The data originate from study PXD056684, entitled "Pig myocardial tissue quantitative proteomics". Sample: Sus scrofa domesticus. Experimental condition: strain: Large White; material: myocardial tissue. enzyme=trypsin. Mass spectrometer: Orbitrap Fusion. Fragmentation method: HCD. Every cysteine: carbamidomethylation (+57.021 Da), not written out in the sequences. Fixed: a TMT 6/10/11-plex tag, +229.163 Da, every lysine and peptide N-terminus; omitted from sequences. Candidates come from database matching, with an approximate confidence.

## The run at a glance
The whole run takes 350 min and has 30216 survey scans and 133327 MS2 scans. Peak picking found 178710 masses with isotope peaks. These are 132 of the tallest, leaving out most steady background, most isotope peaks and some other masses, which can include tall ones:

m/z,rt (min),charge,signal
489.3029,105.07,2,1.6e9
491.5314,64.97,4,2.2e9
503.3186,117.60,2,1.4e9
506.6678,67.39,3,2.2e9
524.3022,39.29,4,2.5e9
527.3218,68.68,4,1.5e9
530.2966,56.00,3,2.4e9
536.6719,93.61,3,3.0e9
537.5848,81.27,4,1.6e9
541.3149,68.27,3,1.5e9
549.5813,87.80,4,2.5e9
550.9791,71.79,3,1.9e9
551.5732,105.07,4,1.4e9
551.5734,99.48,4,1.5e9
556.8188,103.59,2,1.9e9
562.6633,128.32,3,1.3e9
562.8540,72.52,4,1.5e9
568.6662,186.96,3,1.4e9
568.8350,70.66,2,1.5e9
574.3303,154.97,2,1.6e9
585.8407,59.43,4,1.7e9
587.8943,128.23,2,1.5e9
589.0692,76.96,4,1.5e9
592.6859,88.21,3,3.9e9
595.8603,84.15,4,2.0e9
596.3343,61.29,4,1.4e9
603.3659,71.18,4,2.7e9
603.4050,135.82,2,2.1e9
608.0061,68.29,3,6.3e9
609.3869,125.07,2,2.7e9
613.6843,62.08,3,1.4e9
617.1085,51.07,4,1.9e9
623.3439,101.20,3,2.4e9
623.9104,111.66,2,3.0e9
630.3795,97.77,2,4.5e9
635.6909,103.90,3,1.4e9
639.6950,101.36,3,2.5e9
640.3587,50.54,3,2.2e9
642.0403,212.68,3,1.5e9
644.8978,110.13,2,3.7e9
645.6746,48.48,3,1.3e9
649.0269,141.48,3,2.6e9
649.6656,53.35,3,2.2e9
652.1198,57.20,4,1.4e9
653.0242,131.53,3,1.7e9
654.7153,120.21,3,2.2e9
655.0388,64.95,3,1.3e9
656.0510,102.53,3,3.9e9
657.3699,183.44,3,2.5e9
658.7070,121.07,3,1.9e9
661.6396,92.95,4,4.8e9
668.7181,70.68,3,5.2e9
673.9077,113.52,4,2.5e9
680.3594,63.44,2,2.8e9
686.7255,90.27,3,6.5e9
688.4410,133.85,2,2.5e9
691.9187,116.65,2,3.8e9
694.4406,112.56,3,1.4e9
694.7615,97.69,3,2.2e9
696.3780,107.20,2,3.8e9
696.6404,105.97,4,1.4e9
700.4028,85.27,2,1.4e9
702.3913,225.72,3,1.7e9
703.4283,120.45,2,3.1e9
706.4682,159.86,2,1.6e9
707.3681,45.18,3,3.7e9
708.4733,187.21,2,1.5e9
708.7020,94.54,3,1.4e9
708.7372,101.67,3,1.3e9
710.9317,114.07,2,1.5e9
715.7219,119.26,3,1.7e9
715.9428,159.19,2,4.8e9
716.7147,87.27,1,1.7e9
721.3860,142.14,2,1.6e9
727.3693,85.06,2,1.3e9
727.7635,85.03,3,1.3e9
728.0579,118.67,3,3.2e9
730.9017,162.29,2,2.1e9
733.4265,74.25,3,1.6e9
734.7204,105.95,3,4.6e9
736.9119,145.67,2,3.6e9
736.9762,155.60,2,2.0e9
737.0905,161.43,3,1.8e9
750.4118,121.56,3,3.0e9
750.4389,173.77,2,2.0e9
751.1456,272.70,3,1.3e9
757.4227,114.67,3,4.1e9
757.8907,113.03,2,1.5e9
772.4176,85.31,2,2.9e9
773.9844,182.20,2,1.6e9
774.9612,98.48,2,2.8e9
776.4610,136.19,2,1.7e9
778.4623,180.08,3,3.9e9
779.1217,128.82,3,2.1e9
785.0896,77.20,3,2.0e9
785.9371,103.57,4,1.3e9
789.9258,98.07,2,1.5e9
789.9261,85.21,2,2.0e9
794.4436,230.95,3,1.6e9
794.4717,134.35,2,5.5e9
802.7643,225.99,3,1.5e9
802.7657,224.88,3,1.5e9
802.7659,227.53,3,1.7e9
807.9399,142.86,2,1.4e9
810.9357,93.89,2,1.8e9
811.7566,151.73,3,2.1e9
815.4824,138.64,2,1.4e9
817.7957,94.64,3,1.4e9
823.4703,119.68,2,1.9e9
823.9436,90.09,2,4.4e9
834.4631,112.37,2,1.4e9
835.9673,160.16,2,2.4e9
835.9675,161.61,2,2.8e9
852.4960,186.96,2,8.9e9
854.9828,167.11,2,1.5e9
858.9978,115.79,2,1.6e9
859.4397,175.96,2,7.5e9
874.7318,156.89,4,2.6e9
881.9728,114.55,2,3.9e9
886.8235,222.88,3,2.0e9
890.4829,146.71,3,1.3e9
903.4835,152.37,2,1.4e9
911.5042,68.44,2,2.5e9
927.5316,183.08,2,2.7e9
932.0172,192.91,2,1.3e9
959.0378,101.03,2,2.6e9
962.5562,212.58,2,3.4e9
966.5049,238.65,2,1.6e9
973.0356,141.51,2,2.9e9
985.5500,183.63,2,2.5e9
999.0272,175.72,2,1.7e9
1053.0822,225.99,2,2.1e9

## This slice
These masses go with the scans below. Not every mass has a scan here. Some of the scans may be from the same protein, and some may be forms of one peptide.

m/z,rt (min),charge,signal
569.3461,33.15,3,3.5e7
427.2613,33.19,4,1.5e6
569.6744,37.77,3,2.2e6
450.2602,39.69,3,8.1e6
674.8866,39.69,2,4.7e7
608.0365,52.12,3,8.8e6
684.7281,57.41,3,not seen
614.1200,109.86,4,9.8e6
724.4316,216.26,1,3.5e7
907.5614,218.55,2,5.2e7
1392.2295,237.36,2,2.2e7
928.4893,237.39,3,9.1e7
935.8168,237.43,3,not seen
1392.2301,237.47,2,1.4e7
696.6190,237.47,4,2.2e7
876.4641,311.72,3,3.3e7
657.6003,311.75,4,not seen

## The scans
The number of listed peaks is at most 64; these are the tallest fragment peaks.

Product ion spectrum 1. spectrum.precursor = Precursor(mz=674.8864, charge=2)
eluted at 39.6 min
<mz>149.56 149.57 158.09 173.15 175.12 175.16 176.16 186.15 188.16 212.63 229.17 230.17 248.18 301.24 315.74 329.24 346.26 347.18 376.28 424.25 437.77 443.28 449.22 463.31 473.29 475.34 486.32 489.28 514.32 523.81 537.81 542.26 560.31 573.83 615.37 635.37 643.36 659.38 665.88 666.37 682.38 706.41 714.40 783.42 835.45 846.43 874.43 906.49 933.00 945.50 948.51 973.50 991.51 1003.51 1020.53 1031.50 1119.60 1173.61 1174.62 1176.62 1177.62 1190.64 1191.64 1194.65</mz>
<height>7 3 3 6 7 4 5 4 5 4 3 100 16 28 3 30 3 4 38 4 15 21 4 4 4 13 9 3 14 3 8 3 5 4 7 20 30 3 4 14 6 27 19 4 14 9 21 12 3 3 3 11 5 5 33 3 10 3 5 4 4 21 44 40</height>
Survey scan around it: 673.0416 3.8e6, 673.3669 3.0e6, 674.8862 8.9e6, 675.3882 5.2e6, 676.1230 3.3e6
Peptide call: VNAEACVK
Estimated probability: 0.99
Marked peaks: 230.17 (tag ion) | 301.24 (a1) | 329.24 (b1) | 376.28 (y1) | 443.28 (b2) | 475.34 (y2) | 486.32 (a3) | 514.32 (b3) | 615.37 (a4) | 635.37 (y3) | 643.36 (b4) | 665.88 (precursor-H2O^2) | 666.37 (precursor-NH3^2) | 706.41 (y4) | 714.40 (b5) | 835.45 (y5) | 846.43 (a6) | 874.43 (b6) | 906.49 (y6) | 945.50 (a7) | 973.50 (b7) | 1003.51 (y7-NH3) | 1020.53 (y7)

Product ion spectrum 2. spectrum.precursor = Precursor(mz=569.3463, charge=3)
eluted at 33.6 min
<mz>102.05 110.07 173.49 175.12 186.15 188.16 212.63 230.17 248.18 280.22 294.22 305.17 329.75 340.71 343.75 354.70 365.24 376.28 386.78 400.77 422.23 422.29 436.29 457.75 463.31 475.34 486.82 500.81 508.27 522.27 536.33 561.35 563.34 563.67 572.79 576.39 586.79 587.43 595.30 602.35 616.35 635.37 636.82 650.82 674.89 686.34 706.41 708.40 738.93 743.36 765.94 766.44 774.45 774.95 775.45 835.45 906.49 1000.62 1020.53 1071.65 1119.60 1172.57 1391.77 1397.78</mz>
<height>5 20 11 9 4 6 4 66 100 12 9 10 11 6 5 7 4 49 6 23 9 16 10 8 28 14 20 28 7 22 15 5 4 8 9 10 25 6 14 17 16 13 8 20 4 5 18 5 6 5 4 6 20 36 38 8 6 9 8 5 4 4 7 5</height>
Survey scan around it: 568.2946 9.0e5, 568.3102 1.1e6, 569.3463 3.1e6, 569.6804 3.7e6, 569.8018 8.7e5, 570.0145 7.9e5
Against scan 1, this peptide measures about 357.26 Da heavier. Recurring here: that scan's y1, y2, y3, y4, y5, y6 and y7. Shifted by that mass: that scan's b4 to 1000.62 (b5 here), b5 to 1071.65 (b6 here).
Peptide call: KVNAEACVK
Estimated probability: 0.99
Marked peaks: 102.05 (imm(E)) | 230.17 (tag ion) | 294.22 (b1^2) | 343.75 (b2^2) | 376.28 (y1) | 400.77 (b3^2) | 436.29 (b4^2) | 475.34 (y2) | 500.81 (b5^2) | 536.33 (b6^2) | 563.34 (precursor-H2O^3) | 563.67 (precursor-NH3^3) | 587.43 (b1) | 616.35 (b7^2) | 635.37 (y3) | 706.41 (y4) | 835.45 (y5) | 906.49 (y6) | 1000.62 (b5) | 1020.53 (y7) | 1071.65 (b6) | 1119.60 (y8)

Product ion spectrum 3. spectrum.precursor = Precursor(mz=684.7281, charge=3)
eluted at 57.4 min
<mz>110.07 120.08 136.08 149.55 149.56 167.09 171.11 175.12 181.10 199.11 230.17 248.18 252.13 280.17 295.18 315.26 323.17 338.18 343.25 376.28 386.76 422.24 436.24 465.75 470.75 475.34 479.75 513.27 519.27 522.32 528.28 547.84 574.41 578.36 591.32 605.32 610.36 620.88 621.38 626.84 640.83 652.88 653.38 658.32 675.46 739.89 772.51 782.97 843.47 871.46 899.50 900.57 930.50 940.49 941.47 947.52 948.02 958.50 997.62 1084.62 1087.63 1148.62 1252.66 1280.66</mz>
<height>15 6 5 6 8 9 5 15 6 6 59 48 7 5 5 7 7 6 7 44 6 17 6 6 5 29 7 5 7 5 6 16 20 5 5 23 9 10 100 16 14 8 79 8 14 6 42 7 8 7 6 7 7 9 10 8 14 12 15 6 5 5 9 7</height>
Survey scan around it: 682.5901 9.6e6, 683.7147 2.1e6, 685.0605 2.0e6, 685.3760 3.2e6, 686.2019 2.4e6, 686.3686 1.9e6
Peptide call: CREPVSPPGAPTVVK
Estimated probability: 0.99
Marked peaks: 230.17 (tag ion) | 252.13 (int. PPG) | 323.17 (int. PPGA) | 338.18 (b3^2) | 376.28 (y1) | 386.76 (y5^2) | 436.24 (b5^2) | 470.75 (b6-H2O^2) | 475.34 (y2) | 479.75 (b6^2) | 519.27 (b7-H2O^2) | 528.28 (b7^2) | 547.84 (y9^2) | 574.41 (y3) | 605.32 (b9^2) | 640.83 (b10^2) | 658.32 (b3-NH3) | 675.46 (y4) | 739.89 (b12^2) | 772.51 (y5) | 843.47 (a5) | 871.46 (b5) | 900.57 (y7) | 930.50 (a6) | 940.49 (b6-H2O) | 941.47 (b6-NH3) | 958.50 (b6) | 997.62 (y8) | 1252.66 (a10) | 1280.66 (b10)

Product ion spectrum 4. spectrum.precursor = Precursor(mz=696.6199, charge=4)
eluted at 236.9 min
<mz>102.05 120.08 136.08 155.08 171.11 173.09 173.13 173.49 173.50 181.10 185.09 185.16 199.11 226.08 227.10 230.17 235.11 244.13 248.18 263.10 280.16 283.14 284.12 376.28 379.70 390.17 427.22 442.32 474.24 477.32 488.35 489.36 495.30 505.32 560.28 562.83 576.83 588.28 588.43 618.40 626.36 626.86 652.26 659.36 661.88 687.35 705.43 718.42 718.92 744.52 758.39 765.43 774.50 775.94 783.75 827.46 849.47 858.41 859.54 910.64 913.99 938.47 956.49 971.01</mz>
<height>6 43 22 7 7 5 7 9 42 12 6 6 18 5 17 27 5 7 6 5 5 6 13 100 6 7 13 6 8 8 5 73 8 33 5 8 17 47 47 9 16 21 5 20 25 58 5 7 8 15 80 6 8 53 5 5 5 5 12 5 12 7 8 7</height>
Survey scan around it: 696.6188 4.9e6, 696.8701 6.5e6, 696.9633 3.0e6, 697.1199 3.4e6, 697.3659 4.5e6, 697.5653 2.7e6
Peptide call: DENVAPTVEFGPEYFDGVVIK
Estimated probability: 0.99
Marked peaks: 102.05 (imm(E)) | 120.08 (imm(F)) | 136.08 (imm(Y)) | 155.08 (int. GP) | 171.11 (int. VA) | 181.10 (int. PT-H2O) | 199.11 (int. PT) | 227.10 (int. PE) | 230.17 (tag ion) | 235.11 (int. FD-CO) | 263.10 (int. FD) | 284.12 (int. GPE) | 376.28 (y1) | 390.17 (int. PEY) | 427.22 (int. PTVE) | 474.24 (b2) | 489.36 (y2) | 495.30 (y7-NH3^2) | 560.28 (a3) | 576.83 (y8-NH3^2) | 588.28 (b3) | 588.43 (y3) | 652.26 (int. PEYFD) | 659.36 (a4) | 687.35 (b4) | 744.52 (y5) | 758.39 (b5) | 859.54 (y6) | 938.47 (b7-H2O) | 956.49 (b7)

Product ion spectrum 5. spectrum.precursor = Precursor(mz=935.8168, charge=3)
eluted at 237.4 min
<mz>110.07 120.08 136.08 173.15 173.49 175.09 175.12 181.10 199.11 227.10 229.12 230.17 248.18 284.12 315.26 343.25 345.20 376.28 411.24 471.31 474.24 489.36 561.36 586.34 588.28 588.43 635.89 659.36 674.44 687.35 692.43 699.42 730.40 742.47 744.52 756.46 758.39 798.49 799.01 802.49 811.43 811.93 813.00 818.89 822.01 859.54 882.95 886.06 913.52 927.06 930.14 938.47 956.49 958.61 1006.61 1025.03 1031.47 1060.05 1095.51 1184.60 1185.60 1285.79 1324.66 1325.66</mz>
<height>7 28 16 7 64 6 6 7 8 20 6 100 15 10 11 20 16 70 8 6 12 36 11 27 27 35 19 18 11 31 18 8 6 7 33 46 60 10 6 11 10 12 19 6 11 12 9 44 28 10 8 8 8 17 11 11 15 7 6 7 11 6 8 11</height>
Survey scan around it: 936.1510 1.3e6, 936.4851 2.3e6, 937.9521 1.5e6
Relative to scan 4, this peptide measures about 21.98 Da heavier. Recurring here: that scan's b4, b5, b7, y1, y2, y3, y5 and y6.
Peptide call: DENVAPTVEFGPEYFDGVVIK + a sodium ion in place of a proton (+21.982 Da) (site open)
Estimated probability: 0.90
Marked peaks: 120.08 (imm(F)) | 136.08 (imm(Y)) | 230.17 (tag ion) | 345.20 (b1) | 376.28 (y1) | 474.24 (b2) | 489.36 (y2) | 588.28 (b3) | 588.43 (y3) | 659.36 (a4) | 687.35 (b4) | 730.40 (a5) | 744.52 (y5) | 758.39 (b5) | 811.43 (y12^2) | 811.93 (y12^2 iso1) | 859.54 (y6) | 930.14 (precursor-NH3^3) | 938.47 (b7-H2O) | 956.49 (b7) | 1006.61 (y7) | 1060.05 (y17^2) | 1184.60 (b9)

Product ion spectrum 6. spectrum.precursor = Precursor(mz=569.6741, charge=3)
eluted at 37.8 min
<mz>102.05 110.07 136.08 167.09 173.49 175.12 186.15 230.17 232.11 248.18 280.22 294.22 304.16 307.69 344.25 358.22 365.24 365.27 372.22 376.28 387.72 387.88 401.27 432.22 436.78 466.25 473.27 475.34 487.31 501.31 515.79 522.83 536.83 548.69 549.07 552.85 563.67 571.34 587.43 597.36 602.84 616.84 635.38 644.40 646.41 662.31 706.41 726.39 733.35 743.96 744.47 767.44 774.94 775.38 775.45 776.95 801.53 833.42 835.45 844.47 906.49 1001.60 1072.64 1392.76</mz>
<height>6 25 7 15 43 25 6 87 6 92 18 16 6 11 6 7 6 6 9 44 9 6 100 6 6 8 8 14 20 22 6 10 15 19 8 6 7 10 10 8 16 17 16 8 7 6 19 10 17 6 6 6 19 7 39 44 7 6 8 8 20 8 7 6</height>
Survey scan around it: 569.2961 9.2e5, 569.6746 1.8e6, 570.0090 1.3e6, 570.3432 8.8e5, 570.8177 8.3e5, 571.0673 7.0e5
Compared with scan 2, the neutral mass is about 0.98 Da heavier. The peaks in common include scan 2's b1, b1^2, y1, y2, y3, y4, y5 and y6. Shifted by that mass, divided by the ion's charge: scan 2's b3^2 to 401.27, b4^2 to 436.78, b5 to 1001.60, b5^2 to 501.31, b6 to 1072.64.
Peptide call: KVN(+0.98)AEACVK
Estimated probability: 0.98
Marked peaks: 102.05 (imm(E)) | 230.17 (tag ion) | 294.22 (b1^2) | 376.28 (y1) | 401.27 (b3^2) | 436.78 (b4^2) | 475.34 (y2) | 501.31 (b5^2) | 536.83 (b6^2) | 563.67 (precursor-H2O^3) | 587.43 (b1) | 616.84 (b7^2) | 635.38 (y3) | 706.41 (y4) | 801.53 (b3) | 835.45 (y5) | 906.49 (y6) | 1001.60 (b5) | 1072.64 (b6)

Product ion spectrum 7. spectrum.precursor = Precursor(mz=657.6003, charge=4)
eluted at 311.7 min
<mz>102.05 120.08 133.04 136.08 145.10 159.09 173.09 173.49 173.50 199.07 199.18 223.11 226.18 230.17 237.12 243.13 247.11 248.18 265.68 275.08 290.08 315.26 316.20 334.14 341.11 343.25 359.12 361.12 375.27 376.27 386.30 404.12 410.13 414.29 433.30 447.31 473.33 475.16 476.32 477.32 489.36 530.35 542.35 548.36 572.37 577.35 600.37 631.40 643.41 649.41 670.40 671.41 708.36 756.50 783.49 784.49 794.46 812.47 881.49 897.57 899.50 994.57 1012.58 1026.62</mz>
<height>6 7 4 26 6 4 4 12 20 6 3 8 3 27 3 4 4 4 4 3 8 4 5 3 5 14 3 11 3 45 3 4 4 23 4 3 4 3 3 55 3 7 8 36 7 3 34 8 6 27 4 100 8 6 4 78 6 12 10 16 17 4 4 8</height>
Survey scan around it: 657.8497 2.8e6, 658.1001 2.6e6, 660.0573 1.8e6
Peptide call: LAWALIEDNCEALSYTATK
Estimated probability: 0.99
Marked peaks: 102.05 (imm(E)) | 133.04 (imm(C(cam))) | 136.08 (imm(Y)) | 145.10 (int. TA-CO) | 159.09 (imm(W)) | 173.09 (int. TA) | 230.17 (tag ion) | 243.13 (int. IE) | 265.68 (y3-H2O^2) | 275.08 (int. NC) | 290.08 (int. CE) | 315.26 (a1) | 316.20 (y4-H2O^2) | 341.11 (int. EDN-H2O) | 343.25 (b1) | 359.12 (int. EDN) | 361.12 (int. CEA) | 376.27 (y1) | 386.30 (a2) | 404.12 (int. NCE) | 414.29 (b2) | 475.16 (int. NCEA) | 477.32 (y2) | 530.35 (y3-H2O) | 548.36 (y3) | 572.37 (a3) | 600.37 (b3) | 631.40 (y4-H2O) | 643.41 (a4) | 649.41 (y4) | 671.41 (b4) | 756.50 (a5) | 784.49 (b5) | 794.46 (y5-H2O) | 812.47 (y5) | 881.49 (y6-H2O) | 897.57 (b6) | 899.50 (y6) | 994.57 (y7-H2O) | 1012.58 (y7) | 1026.62 (b7)

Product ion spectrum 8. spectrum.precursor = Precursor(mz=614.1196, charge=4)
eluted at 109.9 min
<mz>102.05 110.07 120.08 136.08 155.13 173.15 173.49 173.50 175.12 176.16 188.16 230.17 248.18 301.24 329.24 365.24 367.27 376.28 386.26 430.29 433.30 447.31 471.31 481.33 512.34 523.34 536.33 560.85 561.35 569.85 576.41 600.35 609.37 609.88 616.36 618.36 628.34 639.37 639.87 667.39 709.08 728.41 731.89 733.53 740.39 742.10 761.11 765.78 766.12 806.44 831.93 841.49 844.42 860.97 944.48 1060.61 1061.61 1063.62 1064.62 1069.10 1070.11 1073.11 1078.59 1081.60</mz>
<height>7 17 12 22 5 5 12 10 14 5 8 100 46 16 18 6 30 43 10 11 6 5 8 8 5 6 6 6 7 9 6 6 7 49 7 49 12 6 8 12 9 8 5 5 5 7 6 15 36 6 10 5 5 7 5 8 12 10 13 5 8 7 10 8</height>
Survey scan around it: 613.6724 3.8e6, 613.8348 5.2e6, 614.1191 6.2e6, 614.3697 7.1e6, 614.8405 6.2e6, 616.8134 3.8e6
Peptide call: VTWFKDGAEIDKK
Estimated probability: 0.99
Marked peaks: 102.05 (imm(E)) | 120.08 (imm(F)) | 230.17 (tag ion) | 301.24 (a1) | 329.24 (b1) | 367.27 (y2^2) | 376.28 (y1) | 430.29 (b2) | 481.33 (y4^2) | 560.85 (b5^2) | 561.35 (b5^2 iso1) | 609.88 (y7^2) | 616.36 (b3) | 618.36 (b6^2) | 667.39 (y8^2) | 709.08 (y12^3) | 733.53 (y2) | 806.44 (int. WFKD) | 860.97 (b11^2)

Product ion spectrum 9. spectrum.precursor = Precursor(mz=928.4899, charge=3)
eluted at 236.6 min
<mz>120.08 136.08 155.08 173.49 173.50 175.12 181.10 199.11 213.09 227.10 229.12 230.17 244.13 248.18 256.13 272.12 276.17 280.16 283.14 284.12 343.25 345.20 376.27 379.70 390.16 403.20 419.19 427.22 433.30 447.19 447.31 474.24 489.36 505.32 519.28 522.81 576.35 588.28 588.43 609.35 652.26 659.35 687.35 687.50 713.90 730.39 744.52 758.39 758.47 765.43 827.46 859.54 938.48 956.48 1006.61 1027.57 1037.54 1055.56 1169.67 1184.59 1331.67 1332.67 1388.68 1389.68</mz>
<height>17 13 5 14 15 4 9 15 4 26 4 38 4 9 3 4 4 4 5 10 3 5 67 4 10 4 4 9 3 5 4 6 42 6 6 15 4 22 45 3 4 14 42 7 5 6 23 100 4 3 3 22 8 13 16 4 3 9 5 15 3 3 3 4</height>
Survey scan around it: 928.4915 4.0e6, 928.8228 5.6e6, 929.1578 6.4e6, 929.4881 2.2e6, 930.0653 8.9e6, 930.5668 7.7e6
Same neutral mass as scan 4, at another charge and at about the same time. Shared peaks include scan 4's b4, b5, b7, y1, y2, y3, y5 and y6.
Peptide call: DENVAPTVEFGPEYFDGVVIK
Estimated probability: 0.99
Marked peaks: 120.08 (imm(F)) | 136.08 (imm(Y)) | 155.08 (int. GP) | 181.10 (int. PT-H2O) | 199.11 (int. PT) | 227.10 (int. PE) | 229.12 (int. VE) | 230.17 (tag ion) | 272.12 (int. DGV) | 284.12 (int. GPE) | 345.20 (b1) | 376.27 (y1) | 390.16 (int. PEY) | 419.19 (int. FDGV) | 427.22 (int. PTVE) | 447.19 (int. GPEY) | 474.24 (b2) | 489.36 (y2) | 588.28 (b3) | 588.43 (y3) | 652.26 (int. PEYFD) | 659.35 (a4) | 687.35 (b4) | 687.50 (y4) | 730.39 (a5) | 744.52 (y5) | 758.39 (b5) | 859.54 (y6) | 938.48 (b7-H2O) | 956.48 (b7) | 1006.61 (y7) | 1027.57 (a8) | 1037.54 (b8-H2O) | 1055.56 (b8) | 1169.67 (y8) | 1184.59 (b9) | 1331.67 (b10) | 1332.67 (b10 iso1) | 1388.68 (b11) | 1389.68 (b11 iso1)

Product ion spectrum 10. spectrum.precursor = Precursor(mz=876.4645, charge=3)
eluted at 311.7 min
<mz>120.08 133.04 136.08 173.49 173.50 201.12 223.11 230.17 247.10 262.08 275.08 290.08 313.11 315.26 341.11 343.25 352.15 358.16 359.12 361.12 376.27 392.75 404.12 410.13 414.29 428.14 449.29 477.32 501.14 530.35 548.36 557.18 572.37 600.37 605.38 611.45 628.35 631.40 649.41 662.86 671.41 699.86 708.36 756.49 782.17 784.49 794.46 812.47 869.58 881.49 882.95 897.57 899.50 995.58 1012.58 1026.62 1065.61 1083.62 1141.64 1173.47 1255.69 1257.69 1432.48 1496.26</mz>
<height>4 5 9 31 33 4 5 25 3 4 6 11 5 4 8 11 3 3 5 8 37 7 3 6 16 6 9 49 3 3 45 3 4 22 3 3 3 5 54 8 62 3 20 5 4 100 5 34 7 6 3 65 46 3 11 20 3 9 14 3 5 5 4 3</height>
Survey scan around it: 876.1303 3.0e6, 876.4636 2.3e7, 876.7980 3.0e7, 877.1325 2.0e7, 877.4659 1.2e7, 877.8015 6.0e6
The same neutral mass as scan 7, in a different charge state and at about the same time. Recurring here: that scan's b7, y1, y2, y3, y4, y5, y6 and y7.
Peptide call: LAWALIEDNCEALSYTATK
Estimated probability: 0.99
Marked peaks: 133.04 (imm(C(cam))) | 136.08 (imm(Y)) | 201.12 (int. LS) | 230.17 (tag ion) | 262.08 (int. CE-CO) | 275.08 (int. NC) | 290.08 (int. CE) | 315.26 (a1) | 341.11 (int. EDN-H2O) | 343.25 (b1) | 352.15 (int. SYT) | 358.16 (int. IED) | 359.12 (int. EDN) | 361.12 (int. CEA) | 376.27 (y1) | 404.12 (int. NCE) | 414.29 (b2) | 477.32 (y2) | 530.35 (y3-H2O) | 548.36 (y3) | 572.37 (a3) | 600.37 (b3) | 631.40 (y4-H2O) | 649.41 (y4) | 671.41 (b4) | 756.49 (a5) | 784.49 (b5) | 794.46 (y5-H2O) | 812.47 (y5) | 869.58 (a6) | 881.49 (y6-H2O) | 897.57 (b6) | 899.50 (y6) | 1012.58 (y7) | 1026.62 (b7) | 1065.61 (y8-H2O) | 1083.62 (y8) | 1141.64 (b8) | 1255.69 (b9)

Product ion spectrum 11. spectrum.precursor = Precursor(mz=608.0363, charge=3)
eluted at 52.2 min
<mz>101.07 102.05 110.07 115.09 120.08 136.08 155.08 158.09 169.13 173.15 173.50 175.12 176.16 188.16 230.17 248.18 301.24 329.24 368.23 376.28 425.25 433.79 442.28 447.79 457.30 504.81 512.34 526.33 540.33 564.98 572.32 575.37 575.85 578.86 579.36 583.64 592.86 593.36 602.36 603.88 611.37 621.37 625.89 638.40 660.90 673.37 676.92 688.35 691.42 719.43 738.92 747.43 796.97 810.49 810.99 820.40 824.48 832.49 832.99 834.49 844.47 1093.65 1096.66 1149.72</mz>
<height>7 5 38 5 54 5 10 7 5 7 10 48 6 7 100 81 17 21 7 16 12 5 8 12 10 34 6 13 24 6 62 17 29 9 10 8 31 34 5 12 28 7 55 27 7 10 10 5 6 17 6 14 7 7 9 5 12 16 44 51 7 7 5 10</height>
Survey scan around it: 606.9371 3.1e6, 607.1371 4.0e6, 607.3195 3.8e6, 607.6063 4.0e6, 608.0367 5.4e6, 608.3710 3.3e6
Peptide call: VQDTPGKPVGPIR
Estimated probability: 0.99
Marked peaks: 101.07 (imm(Q)) | 158.09 (y1-NH3) | 175.12 (y1) | 230.17 (tag ion) | 301.24 (a1) | 329.24 (b1) | 368.23 (y3-NH3) | 425.25 (y4-NH3) | 442.28 (y4) | 457.30 (b2) | 512.34 (int. PGK) | 572.32 (b3) | 575.37 (y9^2) | 592.86 (b7^2) | 593.36 (b7^2 iso1) | 602.36 (precursor-NH3^3) | 621.37 (y6-NH3) | 625.89 (y10^2) | 638.40 (y6) | 673.37 (b4) | 719.43 (b10^2) | 738.92 (y12-NH3^2) | 747.43 (y12^2) | 1149.72 (y9)

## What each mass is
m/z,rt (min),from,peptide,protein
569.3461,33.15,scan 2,KVNAEACVK,Titin (A0A8D1CN76)
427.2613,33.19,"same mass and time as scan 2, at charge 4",KVNAEACVK,Titin (A0A8D1CN76)
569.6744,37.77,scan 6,KVN(+0.98)AEACVK,Titin (A0A8D1CN76)
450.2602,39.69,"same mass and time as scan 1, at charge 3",VNAEACVK,Titin (A0A8D1CN76)
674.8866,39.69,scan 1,VNAEACVK,Titin (A0A8D1CN76)
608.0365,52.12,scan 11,VQDTPGKPVGPIR,Titin (A0A8D1CN76)
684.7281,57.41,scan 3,CREPVSPPGAPTVVK,Titin (A0A8D1CN76)
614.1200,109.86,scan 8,VTWFKDGAEIDKK,Titin (A0A8D1CN76)
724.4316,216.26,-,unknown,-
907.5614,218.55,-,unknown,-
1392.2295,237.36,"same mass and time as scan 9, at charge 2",DENVAPTVEFGPEYFDGVVIK,Titin (A0A8D1CN76)
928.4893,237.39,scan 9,DENVAPTVEFGPEYFDGVVIK,Titin (A0A8D1CN76)
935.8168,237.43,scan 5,"DENVAPTVEFGPEYFDGVVIK plus a sodium ion in place of a proton (+21.982 Da), site not determined",Titin (A0A8D1CN76)
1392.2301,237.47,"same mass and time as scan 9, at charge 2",DENVAPTVEFGPEYFDGVVIK,Titin (A0A8D1CN76)
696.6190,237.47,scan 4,DENVAPTVEFGPEYFDGVVIK,Titin (A0A8D1CN76)
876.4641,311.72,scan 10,LAWALIEDNCEALSYTATK,Titin (A0A8D1CN76)
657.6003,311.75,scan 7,LAWALIEDNCEALSYTATK,Titin (A0A8D1CN76)

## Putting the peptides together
- Scans 1, 2, 3, 4, 5, 6, 7, 8, 9, 10 and 11: 7 peptides of Titin (A0A8D1CN76). These scans cover residues 21548-21568, 21587-21599, 21645-21657, 21694-21712, 21844-21858 and 21899-21907 of its 27023 residues.